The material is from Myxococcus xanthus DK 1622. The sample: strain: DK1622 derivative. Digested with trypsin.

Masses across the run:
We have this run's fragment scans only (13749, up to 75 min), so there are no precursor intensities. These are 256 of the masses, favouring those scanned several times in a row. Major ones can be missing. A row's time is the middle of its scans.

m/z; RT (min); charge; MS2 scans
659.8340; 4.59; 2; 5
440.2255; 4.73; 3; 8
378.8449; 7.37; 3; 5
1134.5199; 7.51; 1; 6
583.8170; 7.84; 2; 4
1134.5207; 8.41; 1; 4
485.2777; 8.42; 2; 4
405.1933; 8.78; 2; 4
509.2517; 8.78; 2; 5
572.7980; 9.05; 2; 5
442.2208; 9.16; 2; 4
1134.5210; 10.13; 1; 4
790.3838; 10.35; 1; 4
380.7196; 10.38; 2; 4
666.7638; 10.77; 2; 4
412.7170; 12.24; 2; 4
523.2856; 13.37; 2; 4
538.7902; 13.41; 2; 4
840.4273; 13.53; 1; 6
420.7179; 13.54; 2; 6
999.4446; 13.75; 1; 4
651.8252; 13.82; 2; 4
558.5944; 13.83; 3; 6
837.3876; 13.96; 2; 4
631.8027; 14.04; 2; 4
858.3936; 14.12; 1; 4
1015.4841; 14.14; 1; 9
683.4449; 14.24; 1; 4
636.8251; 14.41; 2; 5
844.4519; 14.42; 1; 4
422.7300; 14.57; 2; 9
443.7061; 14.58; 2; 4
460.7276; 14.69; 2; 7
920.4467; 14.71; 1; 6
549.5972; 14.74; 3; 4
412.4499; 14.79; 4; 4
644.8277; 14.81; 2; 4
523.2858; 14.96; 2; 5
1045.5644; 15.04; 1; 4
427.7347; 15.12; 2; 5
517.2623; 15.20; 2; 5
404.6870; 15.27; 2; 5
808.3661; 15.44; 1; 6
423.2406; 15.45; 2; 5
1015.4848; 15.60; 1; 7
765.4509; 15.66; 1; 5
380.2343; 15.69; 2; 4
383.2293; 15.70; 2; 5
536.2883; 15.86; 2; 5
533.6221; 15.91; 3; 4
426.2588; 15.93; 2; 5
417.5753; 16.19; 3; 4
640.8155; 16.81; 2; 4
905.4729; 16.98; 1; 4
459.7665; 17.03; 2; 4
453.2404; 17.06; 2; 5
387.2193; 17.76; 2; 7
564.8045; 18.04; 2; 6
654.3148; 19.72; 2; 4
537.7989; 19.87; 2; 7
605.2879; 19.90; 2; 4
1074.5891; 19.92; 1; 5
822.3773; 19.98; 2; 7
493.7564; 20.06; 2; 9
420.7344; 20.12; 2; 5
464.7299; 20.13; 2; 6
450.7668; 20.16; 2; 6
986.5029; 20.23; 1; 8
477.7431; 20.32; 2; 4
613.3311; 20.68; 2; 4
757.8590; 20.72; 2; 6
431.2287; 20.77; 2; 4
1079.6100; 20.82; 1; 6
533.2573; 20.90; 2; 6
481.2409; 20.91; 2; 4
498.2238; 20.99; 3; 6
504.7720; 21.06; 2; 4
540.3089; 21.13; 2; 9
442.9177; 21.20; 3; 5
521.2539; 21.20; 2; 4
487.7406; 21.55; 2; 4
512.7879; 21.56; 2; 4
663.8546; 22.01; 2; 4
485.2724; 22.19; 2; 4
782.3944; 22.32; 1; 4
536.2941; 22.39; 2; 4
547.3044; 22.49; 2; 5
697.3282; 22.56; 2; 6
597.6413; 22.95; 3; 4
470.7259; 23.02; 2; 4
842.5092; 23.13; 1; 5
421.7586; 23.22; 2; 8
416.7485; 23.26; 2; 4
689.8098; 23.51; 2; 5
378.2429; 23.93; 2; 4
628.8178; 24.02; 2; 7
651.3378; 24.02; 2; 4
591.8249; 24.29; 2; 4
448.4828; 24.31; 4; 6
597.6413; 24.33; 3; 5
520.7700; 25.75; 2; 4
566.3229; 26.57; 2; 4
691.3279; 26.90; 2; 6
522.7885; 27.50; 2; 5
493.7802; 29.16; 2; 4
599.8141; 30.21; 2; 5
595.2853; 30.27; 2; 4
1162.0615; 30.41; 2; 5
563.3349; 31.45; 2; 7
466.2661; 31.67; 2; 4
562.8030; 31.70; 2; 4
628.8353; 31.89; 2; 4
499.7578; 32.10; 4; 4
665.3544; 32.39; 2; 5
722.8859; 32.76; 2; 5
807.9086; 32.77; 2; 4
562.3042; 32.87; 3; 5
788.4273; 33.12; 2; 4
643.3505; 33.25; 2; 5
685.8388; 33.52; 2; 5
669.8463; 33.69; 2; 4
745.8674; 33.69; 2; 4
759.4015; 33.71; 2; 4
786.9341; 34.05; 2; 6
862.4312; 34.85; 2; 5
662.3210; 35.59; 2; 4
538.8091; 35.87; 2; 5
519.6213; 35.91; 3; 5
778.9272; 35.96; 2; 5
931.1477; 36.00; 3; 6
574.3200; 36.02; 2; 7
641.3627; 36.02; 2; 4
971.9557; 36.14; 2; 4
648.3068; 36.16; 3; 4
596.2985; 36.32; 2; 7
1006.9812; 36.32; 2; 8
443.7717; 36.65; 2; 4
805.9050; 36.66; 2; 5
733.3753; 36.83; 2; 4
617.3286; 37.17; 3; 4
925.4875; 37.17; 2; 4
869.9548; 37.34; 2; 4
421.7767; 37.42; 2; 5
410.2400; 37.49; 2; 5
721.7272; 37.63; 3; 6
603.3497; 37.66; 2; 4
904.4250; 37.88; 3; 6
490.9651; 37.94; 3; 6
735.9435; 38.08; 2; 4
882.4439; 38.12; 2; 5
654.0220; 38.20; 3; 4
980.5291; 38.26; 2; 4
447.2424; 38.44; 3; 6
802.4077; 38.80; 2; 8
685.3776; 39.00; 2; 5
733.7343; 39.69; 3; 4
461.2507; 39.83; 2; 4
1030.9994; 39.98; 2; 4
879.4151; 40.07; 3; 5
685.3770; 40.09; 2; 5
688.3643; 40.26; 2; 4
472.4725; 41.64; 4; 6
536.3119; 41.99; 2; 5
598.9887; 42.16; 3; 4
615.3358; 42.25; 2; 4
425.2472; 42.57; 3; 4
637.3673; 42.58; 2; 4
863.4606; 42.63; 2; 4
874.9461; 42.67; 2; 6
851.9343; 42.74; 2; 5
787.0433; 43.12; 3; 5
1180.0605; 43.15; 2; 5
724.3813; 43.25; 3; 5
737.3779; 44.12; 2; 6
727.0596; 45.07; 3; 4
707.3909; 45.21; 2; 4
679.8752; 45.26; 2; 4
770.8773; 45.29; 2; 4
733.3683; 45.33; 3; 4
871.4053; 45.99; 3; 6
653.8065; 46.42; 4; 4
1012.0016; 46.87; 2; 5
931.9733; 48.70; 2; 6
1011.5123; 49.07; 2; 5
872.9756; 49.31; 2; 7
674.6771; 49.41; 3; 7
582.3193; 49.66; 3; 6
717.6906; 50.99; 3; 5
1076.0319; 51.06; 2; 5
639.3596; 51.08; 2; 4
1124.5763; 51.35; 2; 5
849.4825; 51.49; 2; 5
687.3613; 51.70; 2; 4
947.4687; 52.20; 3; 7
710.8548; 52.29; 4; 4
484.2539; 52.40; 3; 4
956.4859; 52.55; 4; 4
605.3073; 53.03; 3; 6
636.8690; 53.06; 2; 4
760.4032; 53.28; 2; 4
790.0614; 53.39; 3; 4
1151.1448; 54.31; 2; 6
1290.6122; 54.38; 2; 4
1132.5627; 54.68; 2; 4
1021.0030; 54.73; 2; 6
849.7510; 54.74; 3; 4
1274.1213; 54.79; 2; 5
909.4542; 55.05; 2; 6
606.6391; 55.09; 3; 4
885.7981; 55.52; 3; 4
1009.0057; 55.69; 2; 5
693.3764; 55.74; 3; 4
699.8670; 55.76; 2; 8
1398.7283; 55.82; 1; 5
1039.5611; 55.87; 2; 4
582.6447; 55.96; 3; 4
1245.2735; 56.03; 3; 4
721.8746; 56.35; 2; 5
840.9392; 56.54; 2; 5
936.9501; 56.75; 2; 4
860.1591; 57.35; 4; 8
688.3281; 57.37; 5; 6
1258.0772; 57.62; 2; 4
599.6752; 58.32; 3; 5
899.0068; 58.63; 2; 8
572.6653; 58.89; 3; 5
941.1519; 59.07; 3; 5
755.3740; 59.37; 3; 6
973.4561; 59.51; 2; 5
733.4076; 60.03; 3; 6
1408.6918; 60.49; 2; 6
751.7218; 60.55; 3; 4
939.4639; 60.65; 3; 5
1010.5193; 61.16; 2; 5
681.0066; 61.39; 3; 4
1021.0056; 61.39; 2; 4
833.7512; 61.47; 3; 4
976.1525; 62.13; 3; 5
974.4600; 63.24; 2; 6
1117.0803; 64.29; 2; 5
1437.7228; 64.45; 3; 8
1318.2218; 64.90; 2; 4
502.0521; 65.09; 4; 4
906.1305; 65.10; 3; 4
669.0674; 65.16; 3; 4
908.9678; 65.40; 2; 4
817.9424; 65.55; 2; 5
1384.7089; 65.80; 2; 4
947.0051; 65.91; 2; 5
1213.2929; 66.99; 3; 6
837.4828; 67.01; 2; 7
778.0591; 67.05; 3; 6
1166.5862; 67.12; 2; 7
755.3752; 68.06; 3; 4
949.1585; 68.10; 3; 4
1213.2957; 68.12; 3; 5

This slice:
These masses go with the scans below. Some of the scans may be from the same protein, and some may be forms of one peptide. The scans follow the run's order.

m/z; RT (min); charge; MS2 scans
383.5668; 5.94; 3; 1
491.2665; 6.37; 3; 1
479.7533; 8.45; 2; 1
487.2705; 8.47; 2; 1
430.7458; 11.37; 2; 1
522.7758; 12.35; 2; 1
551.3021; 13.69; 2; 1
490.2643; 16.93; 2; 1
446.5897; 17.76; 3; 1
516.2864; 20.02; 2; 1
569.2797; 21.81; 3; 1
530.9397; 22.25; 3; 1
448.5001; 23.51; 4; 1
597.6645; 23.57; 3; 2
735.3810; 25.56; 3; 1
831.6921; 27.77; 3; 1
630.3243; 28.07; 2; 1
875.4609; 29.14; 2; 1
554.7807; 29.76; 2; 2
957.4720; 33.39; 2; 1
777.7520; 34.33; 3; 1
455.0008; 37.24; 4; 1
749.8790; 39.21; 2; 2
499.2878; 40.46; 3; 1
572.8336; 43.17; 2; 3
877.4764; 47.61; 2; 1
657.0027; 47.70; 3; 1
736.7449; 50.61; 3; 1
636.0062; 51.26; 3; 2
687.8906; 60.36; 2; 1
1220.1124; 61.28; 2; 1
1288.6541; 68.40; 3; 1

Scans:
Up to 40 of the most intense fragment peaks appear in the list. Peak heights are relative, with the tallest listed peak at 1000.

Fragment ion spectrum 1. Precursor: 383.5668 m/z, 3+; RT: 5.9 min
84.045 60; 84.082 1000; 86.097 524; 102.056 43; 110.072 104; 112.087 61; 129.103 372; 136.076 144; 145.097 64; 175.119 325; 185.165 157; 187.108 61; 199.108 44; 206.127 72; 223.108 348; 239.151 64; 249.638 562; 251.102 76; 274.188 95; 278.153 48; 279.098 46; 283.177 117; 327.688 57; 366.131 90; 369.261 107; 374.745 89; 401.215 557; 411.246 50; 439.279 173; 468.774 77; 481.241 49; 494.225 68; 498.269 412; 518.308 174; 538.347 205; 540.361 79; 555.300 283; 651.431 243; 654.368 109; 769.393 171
What each peak is:
84.045  imm E-H2O
84.082  imm K-NH3
86.097  imm L/I
102.056  imm E
112.087  imm R-NH3
175.119  y1
185.165  a2
249.638  y4 2+
283.177  PGK internal
369.261  b3
374.745  b7 2+
401.215  y3
439.279  RPGK internal
468.774  y8 2+
481.241  y4-NH3
498.269  y4
518.308  y9 2+
651.431  b6
Possible identities:
#1 LVRPGKPPER - confident, 99%
Protein: Polyketide synthase (MXAN_4297, Q1D4F1)

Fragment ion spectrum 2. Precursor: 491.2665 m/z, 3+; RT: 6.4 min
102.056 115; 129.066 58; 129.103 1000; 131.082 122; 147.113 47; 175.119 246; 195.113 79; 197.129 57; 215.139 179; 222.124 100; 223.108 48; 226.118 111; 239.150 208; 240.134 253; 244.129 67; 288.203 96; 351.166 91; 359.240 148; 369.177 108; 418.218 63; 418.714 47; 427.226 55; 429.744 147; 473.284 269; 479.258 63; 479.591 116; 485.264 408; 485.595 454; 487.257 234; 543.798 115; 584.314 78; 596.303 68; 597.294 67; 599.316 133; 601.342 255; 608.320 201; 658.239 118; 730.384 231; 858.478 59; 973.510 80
What each peak is:
102.056  imm E
175.119  y1
239.150  b2-H2O
240.134  b2-NH3
244.129  DK internal
288.203  y2
359.240  y3
369.177  b3-NH3
427.226  b7-H2O 2+
429.744  y7 2+
473.284  y4
485.264  p-H2O 3+
485.595  p-NH3 3+
487.257  y8 2+
543.798  y9 2+
584.314  y5-NH3
596.303  b5-H2O
597.294  b5-NH3
599.316  y10-H2O 2+
601.342  y5
608.320  y10 2+
730.384  y6
858.478  y7
973.510  y8
Possible identities:
#1 QKEIDKEQNALR - confident, 99%
Protein: Outer membrane protein, OmpH family (MXAN_4727, Q1D384)

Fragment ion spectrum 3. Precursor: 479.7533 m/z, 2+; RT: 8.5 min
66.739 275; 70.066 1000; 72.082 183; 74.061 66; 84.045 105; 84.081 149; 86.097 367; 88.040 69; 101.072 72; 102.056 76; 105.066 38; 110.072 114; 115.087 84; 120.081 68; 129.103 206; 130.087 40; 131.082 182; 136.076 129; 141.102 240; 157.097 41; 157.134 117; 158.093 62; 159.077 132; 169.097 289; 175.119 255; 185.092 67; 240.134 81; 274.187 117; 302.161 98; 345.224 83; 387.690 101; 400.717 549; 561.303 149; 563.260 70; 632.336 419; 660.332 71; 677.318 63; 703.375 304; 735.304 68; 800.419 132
What each peak is:
70.066  imm P
84.045  imm E-H2O
86.097  imm L/I
102.056  imm E
131.082  a2
141.102  PA-CO internal
157.097  SP-CO internal
158.093  y1-NH3
159.077  b2
169.097  PA internal
175.119  y1
185.092  SP internal
240.134  PAA internal
345.224  y3
400.717  y8 2+
561.303  y5
632.336  y6
703.375  y7
800.419  y8
Possible identities:
#1 ASPAASEGIR - confident, 99%
Protein: Polyketide synthase (MXAN_4292, Q1D4F6)

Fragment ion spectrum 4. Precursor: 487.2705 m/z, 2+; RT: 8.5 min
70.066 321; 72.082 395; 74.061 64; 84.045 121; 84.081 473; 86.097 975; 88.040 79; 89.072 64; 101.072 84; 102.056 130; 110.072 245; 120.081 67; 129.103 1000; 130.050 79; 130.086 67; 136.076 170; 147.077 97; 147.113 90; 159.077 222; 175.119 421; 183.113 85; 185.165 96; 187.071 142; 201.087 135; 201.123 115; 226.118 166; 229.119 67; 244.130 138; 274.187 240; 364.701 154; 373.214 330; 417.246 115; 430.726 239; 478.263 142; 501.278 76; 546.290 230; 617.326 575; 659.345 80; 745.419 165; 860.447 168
What each peak is:
84.045  imm E-H2O
84.081  imm K-NH3
86.097  imm L/I
88.040  imm D
102.056  imm E
175.119  y1
201.087  AE internal
201.123  a2
229.119  b2
244.130  DK internal
364.701  y6-NH3 2+
373.214  y6 2+
417.246  y3
430.726  y7 2+
478.263  p-H2O 2+
546.290  y4
617.326  y5
745.419  y6
860.447  y7
Possible identities:
#1 LDKAELER - confident, 99%
Protein: Peptidase, M16 (Pitrilysin) family (MXAN_2091, Q1DAK3)

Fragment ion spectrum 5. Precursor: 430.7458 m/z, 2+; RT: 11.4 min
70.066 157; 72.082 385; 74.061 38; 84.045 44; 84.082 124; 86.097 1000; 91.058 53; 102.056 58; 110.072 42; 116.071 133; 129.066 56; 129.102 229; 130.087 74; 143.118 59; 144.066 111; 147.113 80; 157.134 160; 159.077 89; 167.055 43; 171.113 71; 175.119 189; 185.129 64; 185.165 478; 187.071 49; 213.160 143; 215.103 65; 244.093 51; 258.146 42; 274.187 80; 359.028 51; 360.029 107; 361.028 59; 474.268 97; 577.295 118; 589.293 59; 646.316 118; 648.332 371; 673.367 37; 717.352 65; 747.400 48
What each peak is:
72.082  imm V
84.045  imm E-H2O
86.097  imm L/I
102.056  imm E
143.118  VA-CO internal
159.077  AS internal
171.113  VA internal
175.119  y1
185.165  a2
213.160  b2
258.146  VAS internal
577.295  y5
648.332  y6
747.400  y7
Possible identities:
#1 LVASVSER - confident, 98%
Protein: Polyketide synthase (MXAN_4297, Q1D4F1)

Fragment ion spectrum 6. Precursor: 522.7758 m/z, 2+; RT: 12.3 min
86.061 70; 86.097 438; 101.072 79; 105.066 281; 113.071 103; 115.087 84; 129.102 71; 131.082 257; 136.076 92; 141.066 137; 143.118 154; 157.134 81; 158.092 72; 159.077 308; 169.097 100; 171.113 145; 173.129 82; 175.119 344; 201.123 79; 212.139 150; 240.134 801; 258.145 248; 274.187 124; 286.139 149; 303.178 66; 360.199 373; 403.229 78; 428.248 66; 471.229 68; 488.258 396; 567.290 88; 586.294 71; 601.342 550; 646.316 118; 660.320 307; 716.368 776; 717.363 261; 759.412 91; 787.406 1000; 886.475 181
What each peak is:
86.097  imm L/I
101.072  imm Q
131.082  a2
141.066  b2-H2O
143.118  VA-CO internal
158.092  y1-NH3
159.077  b2
171.113  VA internal
173.129  TV-CO internal
175.119  y1
201.123  TV internal
240.134  b3-H2O
258.145  b3
286.139  VAD internal
303.178  y3
360.199  y4
471.229  y5-NH3
488.258  y5
601.342  y6
716.368  y7
787.406  y8
886.475  y9
Possible identities:
#1 GTVADLQGGAR - confident, 99%
Protein: Uncharacterized protein (MXAN_4685, Q1D3C2)

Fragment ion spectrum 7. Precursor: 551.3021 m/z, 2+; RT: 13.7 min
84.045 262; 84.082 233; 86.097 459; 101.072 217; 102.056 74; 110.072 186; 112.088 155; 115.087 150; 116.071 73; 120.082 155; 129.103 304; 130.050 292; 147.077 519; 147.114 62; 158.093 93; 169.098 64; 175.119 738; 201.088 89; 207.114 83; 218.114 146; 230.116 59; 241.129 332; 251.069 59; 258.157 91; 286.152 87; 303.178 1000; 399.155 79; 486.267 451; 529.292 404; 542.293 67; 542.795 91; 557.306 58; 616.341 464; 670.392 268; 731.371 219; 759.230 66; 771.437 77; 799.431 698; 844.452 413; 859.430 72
What each peak is:
84.045  imm E-H2O
86.097  imm L/I
101.072  imm Q
102.056  imm E
112.088  imm R-NH3
158.093  y1-NH3
175.119  y1
241.129  b2-NH3
258.157  b2
286.152  y2-NH3
303.178  y2
486.267  b4
542.293  p-H2O 2+
542.795  p-NH3 2+
557.306  b5
616.341  y5
670.392  b6
731.371  y6
771.437  a7
799.431  b7
844.452  y7
Possible identities:
#1 TRLDALEQR - confident, 99%
Protein: Polyketide synthase (MXAN_4292, Q1D4F6)

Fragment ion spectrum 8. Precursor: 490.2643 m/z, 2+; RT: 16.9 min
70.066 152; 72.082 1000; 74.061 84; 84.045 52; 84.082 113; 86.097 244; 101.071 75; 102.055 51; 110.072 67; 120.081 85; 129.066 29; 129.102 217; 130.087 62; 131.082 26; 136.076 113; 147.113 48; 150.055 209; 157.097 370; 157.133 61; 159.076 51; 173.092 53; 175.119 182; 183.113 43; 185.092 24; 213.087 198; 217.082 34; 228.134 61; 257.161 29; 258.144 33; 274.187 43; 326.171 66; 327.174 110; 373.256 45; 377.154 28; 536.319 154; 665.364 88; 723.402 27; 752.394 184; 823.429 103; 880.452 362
What each peak is:
72.082  imm V
84.045  imm E-H2O
101.071  GA-CO internal
102.055  imm E
129.066  GA internal
129.102  a2
131.082  AS-CO internal
136.076  imm Y
157.097  b2
159.076  AS internal
175.119  y1
217.082  SE internal
228.134  b3
257.161  y2-NH3
274.187  y2
373.256  y3
536.319  y4
665.364  y5
752.394  y6
823.429  y7
880.452  y8
Possible identities:
#1 VGASEYVVR - confident, 99%
Protein: Lipoprotein (MXAN_2194, Q1DAA6)

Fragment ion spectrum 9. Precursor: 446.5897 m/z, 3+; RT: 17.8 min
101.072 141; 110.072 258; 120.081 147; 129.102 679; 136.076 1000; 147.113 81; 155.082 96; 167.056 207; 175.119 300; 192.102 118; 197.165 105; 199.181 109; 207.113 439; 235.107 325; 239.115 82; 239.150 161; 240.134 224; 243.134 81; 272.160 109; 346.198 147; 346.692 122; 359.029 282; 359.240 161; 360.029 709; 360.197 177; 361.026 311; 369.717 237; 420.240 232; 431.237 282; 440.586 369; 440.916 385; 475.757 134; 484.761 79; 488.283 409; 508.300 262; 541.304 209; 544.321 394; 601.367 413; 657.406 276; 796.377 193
What each peak is:
101.072  a1
110.072  imm H
120.081  b2-H2O 2+
175.119  y1
239.150  b2-H2O
240.134  b2-NH3
359.240  y3
360.197  b6-H2O 2+
369.717  y6 2+
420.240  y7 2+
440.586  p-H2O 3+
440.916  p-NH3 3+
475.757  y8-H2O 2+
484.761  y8 2+
488.283  y4
541.304  y9 2+
601.367  y5
Possible identities:
#1 QKLETHLEALR - confident, 99%
Protein: Tat (Twin-arginine translocation) pathway signal sequence domain protein (MXAN_5487, Q1D143)

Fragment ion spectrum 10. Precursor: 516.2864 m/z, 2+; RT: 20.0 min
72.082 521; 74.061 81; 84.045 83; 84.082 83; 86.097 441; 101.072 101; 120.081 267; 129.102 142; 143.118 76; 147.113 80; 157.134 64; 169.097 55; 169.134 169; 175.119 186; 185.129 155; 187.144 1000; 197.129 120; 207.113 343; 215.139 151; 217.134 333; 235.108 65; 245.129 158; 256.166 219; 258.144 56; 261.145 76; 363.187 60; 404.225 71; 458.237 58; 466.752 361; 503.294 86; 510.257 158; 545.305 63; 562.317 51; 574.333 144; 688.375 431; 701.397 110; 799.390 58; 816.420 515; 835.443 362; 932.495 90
What each peak is:
72.082  imm V
74.061  imm T
84.045  imm Q-NH3
101.072  imm Q
120.081  imm F
169.134  a2
175.119  y1
197.129  b2
404.225  y3
458.237  b4
466.752  y8 2+
503.294  y4
574.333  y5
688.375  y6
835.443  y7
932.495  y8
Possible identities:
#1 VPFNAVQTR - confident, 99%
Protein: Polyketide synthase (MXAN_4292, Q1D4F6)

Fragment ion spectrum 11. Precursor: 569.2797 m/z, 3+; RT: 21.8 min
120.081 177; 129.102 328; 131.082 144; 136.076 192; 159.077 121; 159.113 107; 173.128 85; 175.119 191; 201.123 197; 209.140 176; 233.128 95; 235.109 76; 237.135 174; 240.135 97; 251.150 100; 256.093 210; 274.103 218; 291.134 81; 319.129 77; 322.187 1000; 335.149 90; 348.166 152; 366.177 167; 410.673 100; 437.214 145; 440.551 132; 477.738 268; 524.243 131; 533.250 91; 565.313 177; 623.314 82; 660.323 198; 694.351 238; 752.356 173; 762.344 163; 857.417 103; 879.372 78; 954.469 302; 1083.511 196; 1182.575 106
What each peak is:
120.081  imm F
131.082  a2
136.076  imm Y
159.077  b2
175.119  y1
209.140  HV-CO internal
237.135  HV internal
251.150  IH internal
256.093  b3-H2O
274.103  b3
322.187  y2
366.177  DIH internal
437.214  y3
477.738  y7 2+
524.243  b5
533.250  y8-H2O 2+
565.313  y4
623.314  b6
660.323  y10 2+
694.351  y5
752.356  b7
857.417  y6
954.469  y7
1083.511  y8
1182.575  y9
Possible identities:
#1 ASDIHVEPYEKDFR - confident, 99%
Protein: Type IV pilus assembly ATPase PilB (pilB, Q1D098)

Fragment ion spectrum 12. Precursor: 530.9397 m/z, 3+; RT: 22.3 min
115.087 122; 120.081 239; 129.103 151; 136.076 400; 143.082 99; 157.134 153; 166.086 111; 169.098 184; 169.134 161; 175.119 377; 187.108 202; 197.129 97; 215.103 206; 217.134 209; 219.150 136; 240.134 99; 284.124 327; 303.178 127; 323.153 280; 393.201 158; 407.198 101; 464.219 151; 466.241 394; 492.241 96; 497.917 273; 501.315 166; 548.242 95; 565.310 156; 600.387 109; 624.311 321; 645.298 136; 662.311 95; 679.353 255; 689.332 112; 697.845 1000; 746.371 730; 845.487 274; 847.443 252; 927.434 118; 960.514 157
What each peak is:
120.081  imm F
136.076  imm Y
169.098  PA internal
169.134  a2
175.119  y1
197.129  b2
284.124  DPA internal
303.178  y2
466.241  y3
497.917  y12 3+
565.310  y4
624.311  y10 2+
645.298  PFERD internal
679.353  y5
689.332  y11-NH3 2+
697.845  y11 2+
746.371  y12 2+
847.443  y7
Possible identities:
#1 VPFERDPANVYQR - confident, 99%
Protein: Tat (Twin-arginine translocation) pathway signal sequence domain protein (MXAN_5487, Q1D143)

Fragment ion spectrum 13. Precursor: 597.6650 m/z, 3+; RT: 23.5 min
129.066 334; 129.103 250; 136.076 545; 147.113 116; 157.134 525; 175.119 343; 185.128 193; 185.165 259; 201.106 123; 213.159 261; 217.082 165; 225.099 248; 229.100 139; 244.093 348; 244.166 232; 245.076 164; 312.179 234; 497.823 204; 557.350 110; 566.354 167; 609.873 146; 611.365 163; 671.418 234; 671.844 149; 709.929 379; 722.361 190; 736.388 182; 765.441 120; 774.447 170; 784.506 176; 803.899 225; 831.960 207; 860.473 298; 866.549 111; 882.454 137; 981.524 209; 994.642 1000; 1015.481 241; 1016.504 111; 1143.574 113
What each peak is:
129.066  b2
129.103  y1-H2O
147.113  y1
217.082  ES internal
225.099  SH internal
244.093  b3
245.076  DE internal
497.823  y9 2+
557.350  y10-H2O 2+
566.354  y10 2+
609.873  y11 2+
671.418  y6
709.929  y13 2+
765.441  y14-H2O 2+
774.447  y14 2+
784.506  y7
831.960  y15 2+
860.473  y16 2+
994.642  y9
Possible identities:
#1 AGDESLSHPLLTARPVK - confident, 99%
Protein: ATP synthase gamma chain (atpG, Q1CX34)

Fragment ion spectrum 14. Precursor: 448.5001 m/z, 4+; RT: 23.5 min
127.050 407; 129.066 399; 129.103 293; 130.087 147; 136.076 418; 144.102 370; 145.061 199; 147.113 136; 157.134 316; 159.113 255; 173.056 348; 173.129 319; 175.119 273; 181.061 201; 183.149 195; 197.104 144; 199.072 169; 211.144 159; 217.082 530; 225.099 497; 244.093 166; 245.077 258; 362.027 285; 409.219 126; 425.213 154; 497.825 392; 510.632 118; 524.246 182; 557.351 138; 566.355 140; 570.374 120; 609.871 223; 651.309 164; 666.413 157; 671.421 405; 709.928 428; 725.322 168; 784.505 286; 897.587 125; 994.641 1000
The same neutral mass as scan 13, at another charge and at about the same time. Recurring here: scan 13's y1, y6, y7, y9, y9 2+, y10 2+, y11 2+ and y13 2+.
What each peak is:
129.066  b2
129.103  y1-H2O
130.087  y1-NH3
147.113  y1
244.093  b3
425.213  SLSH internal
497.825  y9 2+
557.351  y10-H2O 2+
566.355  y10 2+
570.374  y5
609.871  y11 2+
666.413  y12 2+
671.421  y6
709.928  y13 2+
784.505  y7
897.587  y8
994.641  y9
Possible identities:
#1 AGDESLSHPLLTARPVK - confident, 99%
Protein: ATP synthase gamma chain (atpG, Q1CX34)

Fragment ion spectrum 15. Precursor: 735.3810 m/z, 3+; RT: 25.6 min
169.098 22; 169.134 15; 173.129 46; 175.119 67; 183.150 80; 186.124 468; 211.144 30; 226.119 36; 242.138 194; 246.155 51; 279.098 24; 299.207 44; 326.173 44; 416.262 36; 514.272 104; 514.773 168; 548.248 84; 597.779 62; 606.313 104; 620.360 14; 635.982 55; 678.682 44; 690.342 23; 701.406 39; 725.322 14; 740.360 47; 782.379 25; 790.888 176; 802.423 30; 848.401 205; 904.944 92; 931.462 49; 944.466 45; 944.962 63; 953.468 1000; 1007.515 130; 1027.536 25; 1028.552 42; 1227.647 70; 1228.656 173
What each peak is:
175.119  y1
183.150  PI-CO internal
186.124  GK internal
211.144  PI internal
246.155  y2
299.207  b3
326.173  PID internal
416.262  y4
635.982  y17 3+
678.682  y18 3+
701.406  y6
740.360  y13 2+
782.379  y14-NH3 2+
790.888  y14 2+
848.401  y15 2+
904.944  y16 2+
944.466  y17-H2O 2+
944.962  y17-NH3 2+
953.468  y17 2+
Possible identities:
#1 IGKPIDTTTFAENDREGLAR - probable, 90%
Protein: 1-acyl-sn-glycerol-3-phosphate acyltransferase (MXAN_3330, Q1D744)

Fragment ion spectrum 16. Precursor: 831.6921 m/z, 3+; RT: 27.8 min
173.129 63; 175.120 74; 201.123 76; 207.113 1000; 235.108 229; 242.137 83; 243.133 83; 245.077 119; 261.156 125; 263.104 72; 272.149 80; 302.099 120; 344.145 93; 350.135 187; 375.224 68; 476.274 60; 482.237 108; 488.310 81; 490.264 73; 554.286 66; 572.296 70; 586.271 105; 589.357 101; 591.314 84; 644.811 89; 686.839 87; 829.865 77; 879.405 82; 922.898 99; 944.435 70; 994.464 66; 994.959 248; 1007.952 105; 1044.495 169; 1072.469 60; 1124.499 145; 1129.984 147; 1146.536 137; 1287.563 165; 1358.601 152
What each peak is:
207.113  a2
235.108  b2
245.077  DE internal
261.156  y3
263.104  FD internal
302.099  DEG internal
350.135  b3
490.264  y5
591.314  y6
829.865  y15 2+
879.405  y8
922.898  y17 2+
1007.952  y19 2+
1072.469  y20 2+
1124.499  y11
1129.984  y21 2+
1287.563  y12
1358.601  y13
Possible identities:
#1 SFDEGLADYHAYGSTC[+57.0215]QTTQGGK - confident, 99%
Protein: Uncharacterized protein (MXAN_4685, Q1D3C2)

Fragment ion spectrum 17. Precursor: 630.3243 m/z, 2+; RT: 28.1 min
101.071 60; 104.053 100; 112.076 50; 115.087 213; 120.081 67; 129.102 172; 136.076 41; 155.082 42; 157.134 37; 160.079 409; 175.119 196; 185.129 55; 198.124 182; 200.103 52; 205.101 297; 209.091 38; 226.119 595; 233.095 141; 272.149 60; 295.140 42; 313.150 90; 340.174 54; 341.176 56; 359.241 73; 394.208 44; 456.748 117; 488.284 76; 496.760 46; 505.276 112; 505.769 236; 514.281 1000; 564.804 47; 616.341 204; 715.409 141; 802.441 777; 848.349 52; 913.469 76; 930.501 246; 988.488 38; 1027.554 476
What each peak is:
101.071  imm Q
104.053  imm M
157.134  AL-CO internal
175.119  y1
185.129  AL internal
198.124  PQ-CO internal
205.101  a2
226.119  PQ internal
233.095  b2
295.140  PQS-H2O internal
313.150  PQS internal
359.241  y3
456.748  y8-H2O 2+
488.284  y4
505.276  y9-H2O 2+
505.769  y9-NH3 2+
514.281  y9 2+
564.804  y10 2+
616.341  y5
715.409  y6
802.441  y7
913.469  y8-NH3
930.501  y8
1027.554  y9
Possible identities:
#1 MTPQSVQEALR - confident, 99%
Protein: Peptidase, M16 (Pitrilysin) family (MXAN_2091, Q1DAK3)

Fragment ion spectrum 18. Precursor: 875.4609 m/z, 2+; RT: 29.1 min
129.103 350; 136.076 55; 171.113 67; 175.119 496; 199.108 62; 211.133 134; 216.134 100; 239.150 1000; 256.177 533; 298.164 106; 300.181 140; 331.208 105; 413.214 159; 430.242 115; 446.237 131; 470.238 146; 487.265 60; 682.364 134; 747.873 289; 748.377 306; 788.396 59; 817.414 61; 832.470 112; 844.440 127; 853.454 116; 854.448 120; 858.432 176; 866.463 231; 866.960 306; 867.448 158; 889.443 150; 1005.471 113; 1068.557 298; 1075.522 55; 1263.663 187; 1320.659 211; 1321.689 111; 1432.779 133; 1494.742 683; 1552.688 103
What each peak is:
171.113  LG internal
175.119  y1
239.150  b2-NH3
256.177  b2
413.214  y4-NH3
430.242  y4
470.238  y5-NH3
487.265  y5
682.364  b7
747.873  y16 2+
748.377  y16 2+ iso1
788.396  b17 2+
817.414  y17-NH3 2+
858.432  y9
866.463  p-H2O 2+
866.960  p-NH3 2+
1068.557  y11
1263.663  b13
1494.742  y16
Possible identities:
#1 VRPAGSNPLGGWAGPGTR - probable, 90%
Protein: Tat (Twin-arginine translocation) pathway signal sequence domain protein (MXAN_5487, Q1D143)
Probably mixed in: TPSSDSTWTLNDDGVR/2 at m/z 875.90, with b2 199.108, y3 331.208, y4 446.237, y8 889.443, y9 1075.522, y14 1552.688

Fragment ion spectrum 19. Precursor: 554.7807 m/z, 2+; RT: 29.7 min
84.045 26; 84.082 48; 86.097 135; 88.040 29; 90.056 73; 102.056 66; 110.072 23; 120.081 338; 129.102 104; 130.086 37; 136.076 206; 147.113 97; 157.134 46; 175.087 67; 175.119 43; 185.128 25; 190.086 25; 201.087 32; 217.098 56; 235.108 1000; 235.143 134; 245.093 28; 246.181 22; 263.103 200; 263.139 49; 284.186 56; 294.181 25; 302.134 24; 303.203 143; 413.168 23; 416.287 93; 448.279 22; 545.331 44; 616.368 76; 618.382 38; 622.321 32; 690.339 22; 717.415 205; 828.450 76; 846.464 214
What each peak is:
84.045  imm E-H2O
84.082  imm K-NH3
86.097  imm L/I
88.040  a1
102.056  imm E
120.081  imm F
129.102  y1-H2O
130.086  y1-NH3
147.113  y1
201.087  AE internal
235.108  a2
245.093  b2-H2O
246.181  y2
263.103  b2
302.134  ETA internal
303.203  y3
416.287  y4
545.331  y5
616.368  y6
717.415  y7
828.450  y8-H2O
846.464  y8
Possible identities:
#1 DFETAEIGVK - confident, 99%
Protein: Type IV pilus assembly ATPase PilB (pilB, Q1D098)

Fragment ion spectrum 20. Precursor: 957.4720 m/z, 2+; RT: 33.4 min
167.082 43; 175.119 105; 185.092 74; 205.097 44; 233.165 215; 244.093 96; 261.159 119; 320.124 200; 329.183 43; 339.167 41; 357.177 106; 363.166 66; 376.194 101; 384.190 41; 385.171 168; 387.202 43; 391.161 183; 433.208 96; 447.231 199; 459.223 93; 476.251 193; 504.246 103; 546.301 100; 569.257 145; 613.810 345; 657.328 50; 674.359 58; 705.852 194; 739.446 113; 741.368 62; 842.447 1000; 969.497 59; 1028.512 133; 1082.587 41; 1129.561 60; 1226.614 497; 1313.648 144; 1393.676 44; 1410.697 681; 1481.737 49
What each peak is:
167.082  PS-H2O internal
175.119  y1
185.092  PS internal
205.097  FG internal
233.165  a2
244.093  GDA internal
261.159  b2
320.124  FGD internal
357.177  SPTA internal
376.194  y3
385.171  PTAD internal
391.161  FGDA internal
433.208  b4
447.231  y4
476.251  a5
504.246  b5
546.301  y5
569.257  PSPTAD internal
613.810  y12 2+
657.328  y13 2+
674.359  y6
705.852  y14 2+
741.368  y15 2+
842.447  y8
1028.512  y10
1129.561  y11
1226.614  y12
1313.648  y13
1393.676  y14-NH3
1410.697  y14
1481.737  y15
Possible identities:
#1 LFGDAPSPTADPAQVASNR - confident, 99%
Protein: Tat (Twin-arginine translocation) pathway signal sequence domain protein (MXAN_5487, Q1D143)

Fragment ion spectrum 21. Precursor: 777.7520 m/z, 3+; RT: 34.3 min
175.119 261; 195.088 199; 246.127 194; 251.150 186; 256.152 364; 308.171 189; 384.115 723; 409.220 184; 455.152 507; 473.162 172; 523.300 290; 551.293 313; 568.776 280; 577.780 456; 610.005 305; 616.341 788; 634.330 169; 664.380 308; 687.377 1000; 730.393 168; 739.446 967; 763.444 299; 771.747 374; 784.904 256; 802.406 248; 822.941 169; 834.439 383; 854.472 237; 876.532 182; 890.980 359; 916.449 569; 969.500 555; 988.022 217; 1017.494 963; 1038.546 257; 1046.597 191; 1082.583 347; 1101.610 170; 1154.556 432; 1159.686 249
What each peak is:
175.119  y1
195.088  GH internal
251.150  HL internal
308.171  GHL internal
409.220  LTGH internal
523.300  a6
551.293  b6
568.776  y11-H2O 2+
577.780  y11 2+
616.341  y6
634.330  y12 2+
664.380  b7
687.377  y7
730.393  y21 3+
763.444  b8
771.747  p-H2O 3+
784.904  y15 2+
802.406  y8
822.941  b16 2+
834.439  y16 2+
876.532  b9
890.980  y17 2+
916.449  y9
988.022  y19 2+
1017.494  y10
1038.546  y20 2+
1046.597  b11-H2O
1154.556  y11
1159.686  b12-H2O
Possible identities:
#1 AALTGHLVLSTLHTNDAPGTVSR - confident, 99%
Protein: Type IV pilus assembly ATPase PilB (pilB, Q1D098)

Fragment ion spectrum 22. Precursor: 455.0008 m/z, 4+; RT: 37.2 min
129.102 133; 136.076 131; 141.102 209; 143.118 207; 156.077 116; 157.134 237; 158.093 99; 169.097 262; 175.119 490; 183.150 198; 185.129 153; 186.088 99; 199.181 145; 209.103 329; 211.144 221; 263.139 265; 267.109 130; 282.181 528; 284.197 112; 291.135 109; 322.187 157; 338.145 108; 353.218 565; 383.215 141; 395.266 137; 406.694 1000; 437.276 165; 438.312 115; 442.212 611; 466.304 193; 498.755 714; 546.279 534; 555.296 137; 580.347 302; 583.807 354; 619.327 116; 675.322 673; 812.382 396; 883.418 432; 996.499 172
What each peak is:
136.076  imm Y
141.102  a2
157.134  LA-CO internal
158.093  y1-NH3
169.097  b2
175.119  y1
183.150  PL-CO internal
185.129  LA internal
186.088  NA internal
209.103  AH internal
211.144  PL internal
267.109  HE internal
282.181  b3
284.197  GII internal
322.187  IAH internal
338.145  AHE internal
353.218  b4
383.215  y3
395.266  PLAI internal
406.694  y6 2+
442.212  y7 2+
466.304  b5
498.755  y8 2+
546.279  y4
555.296  y9 2+
580.347  b6
583.807  y10 2+
619.327  y11 2+
675.322  y5
812.382  y6
883.418  y7
996.499  y8
Possible identities:
#1 APLAINAGIIAHEYAHR - confident, 98%
Protein: Uncharacterized protein (MXAN_4685, Q1D3C2)

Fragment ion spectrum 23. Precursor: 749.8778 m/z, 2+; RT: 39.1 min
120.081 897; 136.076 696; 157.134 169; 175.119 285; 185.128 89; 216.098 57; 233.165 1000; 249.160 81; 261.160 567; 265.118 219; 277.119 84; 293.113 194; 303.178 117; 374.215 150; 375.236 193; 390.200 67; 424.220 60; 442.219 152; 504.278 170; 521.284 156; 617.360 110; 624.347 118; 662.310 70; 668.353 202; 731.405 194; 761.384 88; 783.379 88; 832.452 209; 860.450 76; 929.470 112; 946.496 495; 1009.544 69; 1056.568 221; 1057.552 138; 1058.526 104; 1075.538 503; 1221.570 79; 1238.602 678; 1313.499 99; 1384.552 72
What each peak is:
120.081  imm F
136.076  imm Y
175.119  y1
216.098  NT internal
233.165  a2
261.160  b2
265.118  YE-CO internal
293.113  YE internal
375.236  y3
424.220  b3
504.278  y4
617.360  y5
731.405  y6
832.452  y7
929.470  y8-NH3
946.496  y8
1075.538  y9
1221.570  y10-NH3
1238.602  y10
Possible identities:
#1 FLYENTNLESIR - confident, 99%
Protein: ATP synthase gamma chain (atpG, Q1CX34)

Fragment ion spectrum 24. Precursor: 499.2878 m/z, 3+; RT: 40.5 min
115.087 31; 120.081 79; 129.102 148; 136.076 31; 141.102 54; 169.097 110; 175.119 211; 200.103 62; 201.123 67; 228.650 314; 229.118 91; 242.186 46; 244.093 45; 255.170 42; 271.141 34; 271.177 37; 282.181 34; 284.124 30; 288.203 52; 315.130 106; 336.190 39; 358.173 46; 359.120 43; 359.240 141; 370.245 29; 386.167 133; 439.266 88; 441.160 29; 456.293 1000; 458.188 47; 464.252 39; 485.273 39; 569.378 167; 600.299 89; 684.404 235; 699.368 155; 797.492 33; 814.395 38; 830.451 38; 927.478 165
What each peak is:
141.102  PA-CO internal
169.097  PA internal
175.119  y1
201.123  LD-CO internal
228.650  y4 2+
229.118  LD internal
242.186  b2
244.093  QD internal
271.177  y2-NH3
282.181  IPA internal
288.203  y2
359.120  QDD internal
359.240  y3
370.245  b3
439.266  y4-NH3
456.293  y4
458.188  QDDV internal
485.273  b4
569.378  y5
600.299  b5
684.404  y6
699.368  b6
797.492  y7
927.478  b8
Possible identities:
#1 LKQDDVLDIPAIR - confident, 99%
Protein: Lipoprotein (MXAN_2183, Q1DAB7)

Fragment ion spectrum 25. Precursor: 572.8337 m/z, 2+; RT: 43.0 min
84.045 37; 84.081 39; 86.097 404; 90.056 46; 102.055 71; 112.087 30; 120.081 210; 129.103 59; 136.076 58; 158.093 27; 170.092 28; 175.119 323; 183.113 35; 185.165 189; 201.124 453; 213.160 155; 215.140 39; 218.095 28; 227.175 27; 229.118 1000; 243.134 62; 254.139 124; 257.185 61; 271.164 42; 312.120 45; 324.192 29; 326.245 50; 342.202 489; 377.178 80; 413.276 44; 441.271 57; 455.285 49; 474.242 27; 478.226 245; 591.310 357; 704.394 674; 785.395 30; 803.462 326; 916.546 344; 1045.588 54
What each peak is:
84.045  imm E-H2O
86.097  imm L/I
102.055  imm E
112.087  imm R-NH3
158.093  y1-NH3
175.119  y1
185.165  LV-CO internal
201.124  a2
213.160  LV internal
215.140  LT internal
227.175  LL internal
229.118  b2
243.134  EL internal
324.192  b3-H2O
326.245  LVL internal
342.202  b3
377.178  y3
413.276  a4
441.271  b4
455.285  ELVL internal
478.226  y4
591.310  y5
704.394  y6
803.462  y7
916.546  y8
1045.588  y9
Possible identities:
#1 VELVLLTSDR - confident, 99%
Protein: ATP synthase gamma chain (atpG, Q1CX34)

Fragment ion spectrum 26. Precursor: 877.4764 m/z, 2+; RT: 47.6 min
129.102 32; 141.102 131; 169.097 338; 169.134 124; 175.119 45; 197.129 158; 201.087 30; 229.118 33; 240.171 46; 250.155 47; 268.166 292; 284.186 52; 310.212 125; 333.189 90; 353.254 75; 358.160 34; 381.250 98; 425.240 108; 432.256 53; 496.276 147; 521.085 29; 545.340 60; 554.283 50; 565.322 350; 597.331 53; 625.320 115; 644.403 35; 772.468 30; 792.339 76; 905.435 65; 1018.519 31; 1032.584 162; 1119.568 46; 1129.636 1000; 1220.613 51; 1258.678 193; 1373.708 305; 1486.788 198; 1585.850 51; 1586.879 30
What each peak is:
141.102  a2
169.097  b2
169.134  PV-CO internal
175.119  y1
197.129  PV internal
229.118  LD internal
240.171  a3
250.155  b3-H2O
268.166  b3
310.212  PVL internal
333.189  y3
353.254  a4
358.160  LDE internal
381.250  b4
425.240  PVLD internal
432.256  y4
496.276  b5
545.340  y5
554.283  PVLDE internal
565.322  y10 2+
625.320  b6
644.403  y6
772.468  y7
1032.584  y9
1129.636  y10
1258.678  y11
1373.708  y12
1486.788  y13
1585.850  y14
Possible identities:
#1 APVLDEPPYQVIVGTR - confident, 99%
Protein: Lipoprotein (MXAN_2183, Q1DAB7)

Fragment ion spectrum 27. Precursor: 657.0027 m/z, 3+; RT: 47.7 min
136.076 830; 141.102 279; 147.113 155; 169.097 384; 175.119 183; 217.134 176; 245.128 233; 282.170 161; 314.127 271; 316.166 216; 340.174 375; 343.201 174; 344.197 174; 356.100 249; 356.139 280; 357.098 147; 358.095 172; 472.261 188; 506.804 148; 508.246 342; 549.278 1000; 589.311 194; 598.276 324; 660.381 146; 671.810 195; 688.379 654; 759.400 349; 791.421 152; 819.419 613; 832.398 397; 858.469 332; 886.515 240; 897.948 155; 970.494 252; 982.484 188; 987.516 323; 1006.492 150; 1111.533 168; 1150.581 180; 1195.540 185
What each peak is:
136.076  imm Y
147.113  y1
472.261  y4
589.311  b5
660.381  a6
688.379  b6
759.400  y6
791.421  a7
819.419  b7
858.469  y7
970.494  y8-NH3
982.484  b8
987.516  y8
1111.533  b9
1150.581  y9
Possible identities:
#1 FRIDGVMYEVMRPPMK - confident, 99%
Protein: Type IV pilus assembly ATPase PilB (pilB, Q1D098)

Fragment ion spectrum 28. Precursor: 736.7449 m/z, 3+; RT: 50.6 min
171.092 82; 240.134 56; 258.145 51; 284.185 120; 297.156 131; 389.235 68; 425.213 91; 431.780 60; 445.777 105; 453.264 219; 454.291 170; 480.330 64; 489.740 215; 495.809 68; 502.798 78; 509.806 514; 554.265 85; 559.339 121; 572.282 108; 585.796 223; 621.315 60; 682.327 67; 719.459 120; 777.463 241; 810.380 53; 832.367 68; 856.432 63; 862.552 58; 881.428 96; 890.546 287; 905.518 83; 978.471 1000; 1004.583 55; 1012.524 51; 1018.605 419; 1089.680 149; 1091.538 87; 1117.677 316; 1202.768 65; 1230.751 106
What each peak is:
258.145  y2-H2O
297.156  PAQ internal
389.235  b7 2+
425.213  PAQQ internal
445.777  b8 2+
480.330  b4
489.740  y8 2+
509.806  b9 2+
554.265  y4
559.339  b10 2+
572.282  PAQQF internal
682.327  y5
777.463  b7
810.380  y6
862.552  a8
881.428  y7
890.546  b8
978.471  y8
1018.605  b9
1089.680  a10
1117.677  b10
1202.768  a11
1230.751  b11
Possible identities:
#1 LPLRPEAIQVIPAQQFMEK - confident, 99%
Protein: Peptidase, M16 (Pitrilysin) family (MXAN_2091, Q1DAK3)

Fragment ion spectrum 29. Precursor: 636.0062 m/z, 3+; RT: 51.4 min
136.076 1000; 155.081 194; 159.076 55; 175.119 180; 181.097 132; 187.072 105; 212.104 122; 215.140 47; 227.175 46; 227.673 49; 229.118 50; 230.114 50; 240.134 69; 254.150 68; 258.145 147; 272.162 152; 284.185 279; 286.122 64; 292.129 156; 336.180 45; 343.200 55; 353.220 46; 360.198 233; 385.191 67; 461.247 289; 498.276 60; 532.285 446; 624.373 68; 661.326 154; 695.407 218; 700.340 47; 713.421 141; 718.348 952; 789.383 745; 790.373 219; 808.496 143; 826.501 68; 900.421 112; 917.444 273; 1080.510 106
What each peak is:
136.076  imm Y
159.076  GT internal
175.119  y1
187.072  GE internal
212.104  ASA-H2O internal
215.140  TL internal
227.175  LL internal
230.114  ASA internal
240.134  b3-H2O
254.150  GTL-H2O internal
258.145  b3
272.162  GTL internal
292.129  YQ internal
343.200  LASA internal
353.220  b4-H2O
360.198  y3
461.247  y4
532.285  y5
624.373  b7-H2O
661.326  y6
695.407  b8-H2O
700.340  y7-H2O
713.421  b8
718.348  y7
789.383  y8
808.496  b9-H2O
826.501  b9
900.421  y9-NH3
917.444  y9
1080.510  y10
Possible identities:
#1 VGTLLASALYQAGEATGQR - confident, 99%
Protein: Uncharacterized protein (MXAN_4685, Q1D3C2)

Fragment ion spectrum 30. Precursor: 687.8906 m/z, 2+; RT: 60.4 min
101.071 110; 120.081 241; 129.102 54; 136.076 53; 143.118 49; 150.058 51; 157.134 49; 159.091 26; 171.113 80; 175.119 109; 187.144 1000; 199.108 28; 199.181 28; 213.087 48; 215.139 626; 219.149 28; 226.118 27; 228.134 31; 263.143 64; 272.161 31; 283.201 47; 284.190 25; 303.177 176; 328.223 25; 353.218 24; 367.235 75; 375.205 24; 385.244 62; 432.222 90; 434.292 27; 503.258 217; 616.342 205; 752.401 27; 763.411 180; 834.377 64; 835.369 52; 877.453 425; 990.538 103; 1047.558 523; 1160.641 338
What each peak is:
120.081  imm F
143.118  LG-CO internal
171.113  LG internal
175.119  y1
187.144  a2
215.139  b2
228.134  LN internal
303.177  y3
328.223  b3
367.235  b4-H2O
375.205  LNF internal
385.244  b4
432.222  y4
503.258  y5
616.342  y6
763.411  y7
877.453  y8
990.538  y9
1047.558  y10
1160.641  y11
Possible identities:
#1 TLLGLNFLAEGAR - confident, 99%
Protein: non-specific serine/threonine protein kinase (MXAN_6619, Q1CXY6)

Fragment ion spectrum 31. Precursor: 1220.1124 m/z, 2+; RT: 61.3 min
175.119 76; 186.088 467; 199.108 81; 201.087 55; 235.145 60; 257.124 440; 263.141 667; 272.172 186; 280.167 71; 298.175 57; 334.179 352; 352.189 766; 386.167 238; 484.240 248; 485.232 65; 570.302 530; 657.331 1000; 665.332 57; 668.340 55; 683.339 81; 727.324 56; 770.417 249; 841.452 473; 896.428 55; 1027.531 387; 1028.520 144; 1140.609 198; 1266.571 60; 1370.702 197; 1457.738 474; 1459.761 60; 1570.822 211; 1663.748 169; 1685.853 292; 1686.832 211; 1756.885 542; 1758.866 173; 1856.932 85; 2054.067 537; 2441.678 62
What each peak is:
175.119  y1
186.088  b2
199.108  PT internal
201.087  AE internal
257.124  b3
272.172  y2
280.167  PTV-H2O internal
298.175  PTV internal
386.167  b4
484.240  PTVAD internal
570.302  y5
657.331  y6
665.332  b7-H2O
683.339  b7
770.417  y7
841.452  y8
1027.531  y9
1140.609  y10
1370.702  y12
1457.738  y13
1570.822  y14
1685.853  y15
1756.885  y16
2054.067  y19
Possible identities:
#1 NAAEPTVADISTELWAISPSNPR - confident, 99%
Protein: Lipoprotein (MXAN_2194, Q1DAA6)

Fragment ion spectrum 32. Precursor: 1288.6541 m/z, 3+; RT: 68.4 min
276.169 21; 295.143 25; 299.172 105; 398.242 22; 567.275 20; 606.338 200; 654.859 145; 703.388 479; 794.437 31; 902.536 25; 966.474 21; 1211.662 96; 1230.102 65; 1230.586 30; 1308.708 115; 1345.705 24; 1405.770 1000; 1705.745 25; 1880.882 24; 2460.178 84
What each peak is:
295.143  FF internal
299.172  b3
398.242  b4
567.275  b6-NH3
606.338  y11 2+
654.859  y12 2+
703.388  y13 2+
902.536  y8
1211.662  y11
1230.102  b24 2+
1308.708  y12
1405.770  y13
1880.882  b19
Possible identities:
#1 AQVVGEASGGEEKPEPMALFFANVPPPPDVTEVSLVR - possible, 60%
Protein: Lipoprotein (MXAN_5792, Q1D094), if the peptide is right

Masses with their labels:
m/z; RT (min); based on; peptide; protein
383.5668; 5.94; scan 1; LVRPGKPPER; Polyketide synthase (Q1D4F1)
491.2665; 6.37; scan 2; QKEIDKEQNALR; Outer membrane protein, OmpH family (Q1D384)
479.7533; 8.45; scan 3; ASPAASEGIR; Polyketide synthase (Q1D4F6)
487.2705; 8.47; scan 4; LDKAELER; Peptidase, M16 (Pitrilysin) family (Q1DAK3)
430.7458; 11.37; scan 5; LVASVSER; Polyketide synthase (Q1D4F1)
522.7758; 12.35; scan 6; GTVADLQGGAR; Uncharacterized protein (Q1D3C2)
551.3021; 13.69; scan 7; TRLDALEQR; Polyketide synthase (Q1D4F6)
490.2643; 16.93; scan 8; VGASEYVVR; Lipoprotein (Q1DAA6)
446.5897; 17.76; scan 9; QKLETHLEALR; Tat (Twin-arginine translocation) pathway signal sequence domain protein (Q1D143)
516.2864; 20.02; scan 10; VPFNAVQTR; Polyketide synthase (Q1D4F6)
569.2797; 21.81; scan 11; ASDIHVEPYEKDFR; pilB
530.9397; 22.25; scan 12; VPFERDPANVYQR; Tat (Twin-arginine translocation) pathway signal sequence domain protein (Q1D143)
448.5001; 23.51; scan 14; AGDESLSHPLLTARPVK; atpG
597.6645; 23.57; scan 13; AGDESLSHPLLTARPVK; atpG
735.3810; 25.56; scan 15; IGKPIDTTTFAENDREGLAR; 1-acyl-sn-glycerol-3-phosphate acyltransferase (Q1D744)
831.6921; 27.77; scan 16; SFDEGLADYHAYGSTC[+57.0215]QTTQGGK; Uncharacterized protein (Q1D3C2)
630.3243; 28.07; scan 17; MTPQSVQEALR; Peptidase, M16 (Pitrilysin) family (Q1DAK3)
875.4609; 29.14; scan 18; VRPAGSNPLGGWAGPGTR; Tat (Twin-arginine translocation) pathway signal sequence domain protein (Q1D143)
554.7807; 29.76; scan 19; DFETAEIGVK; pilB
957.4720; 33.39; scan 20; LFGDAPSPTADPAQVASNR; Tat (Twin-arginine translocation) pathway signal sequence domain protein (Q1D143)
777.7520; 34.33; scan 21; AALTGHLVLSTLHTNDAPGTVSR; pilB
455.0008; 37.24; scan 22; APLAINAGIIAHEYAHR; Uncharacterized protein (Q1D3C2)
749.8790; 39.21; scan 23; FLYENTNLESIR; atpG
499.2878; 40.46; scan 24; LKQDDVLDIPAIR; Lipoprotein (Q1DAB7)
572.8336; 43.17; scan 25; VELVLLTSDR; atpG
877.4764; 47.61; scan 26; APVLDEPPYQVIVGTR; Lipoprotein (Q1DAB7)
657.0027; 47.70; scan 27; FRIDGVMYEVMRPPMK; pilB
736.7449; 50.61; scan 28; LPLRPEAIQVIPAQQFMEK; Peptidase, M16 (Pitrilysin) family (Q1DAK3)
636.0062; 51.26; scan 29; VGTLLASALYQAGEATGQR; Uncharacterized protein (Q1D3C2)
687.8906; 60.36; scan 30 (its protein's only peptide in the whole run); TLLGLNFLAEGAR; non-specific serine/threonine protein kinase (Q1CXY6) (rests on one peptide)
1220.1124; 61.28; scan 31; NAAEPTVADISTELWAISPSNPR; Lipoprotein (Q1DAA6)
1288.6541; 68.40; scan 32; AQVVGEASGGEEKPEPMALFFANVPPPPDVTEVSLVR (uncertain); Lipoprotein (Q1D094), if the peptide is right

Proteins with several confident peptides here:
- Scans 1 and 5: 2 peptides of Polyketide synthase (MXAN_4297, Q1D4F1). These scans cover residues 1438-1447 and 1526-1533 of its 1829 residues.
- Scans 3, 7 and 10: 3 peptides of Polyketide synthase (MXAN_4292, Q1D4F6). These scans cover residues 160-168, 1500-1508 and 1703-1712 of its 1843 residues.
- Scans 4, 17 and 28: 3 peptides of Peptidase, M16 (Pitrilysin) family (MXAN_2091, Q1DAK3). These scans cover residues 167-174, 456-466 and 520-538 of its 538 residues.
- Scans 6, 16, 22 and 29: 4 peptides of Uncharacterized protein (MXAN_4685, Q1D3C2). These scans cover residues 26-36, 159-175, 208-230 and 285-303 of its 398 residues.
- Scans 8 and 31: 2 peptides of Lipoprotein (MXAN_2194, Q1DAA6). These scans cover residues 52-74 and 222-230 of its 249 residues.
- Scans 9, 12, 18 and 20: 4 peptides of Tat (Twin-arginine translocation) pathway signal sequence domain protein (MXAN_5487, Q1D143). These scans cover residues 174-205, 232-242 and 423-440 of its 478 residues.
- Scans 11, 19, 21 and 27: 4 peptides of Type IV pilus assembly ATPase PilB (pilB, Q1D098). These scans cover residues 195-208, 211-226 and 394-426 of its 566 residues.
- Scans 13, 14, 23 and 25: 3 peptides of ATP synthase gamma chain (atpG, Q1CX34). These scans cover residues 60-76, 78-87 and 104-115 of its 294 residues.
- Scans 24 and 26: 2 peptides of Lipoprotein (MXAN_2183, Q1DAB7). These scans cover residues 396-424 of its 436 residues.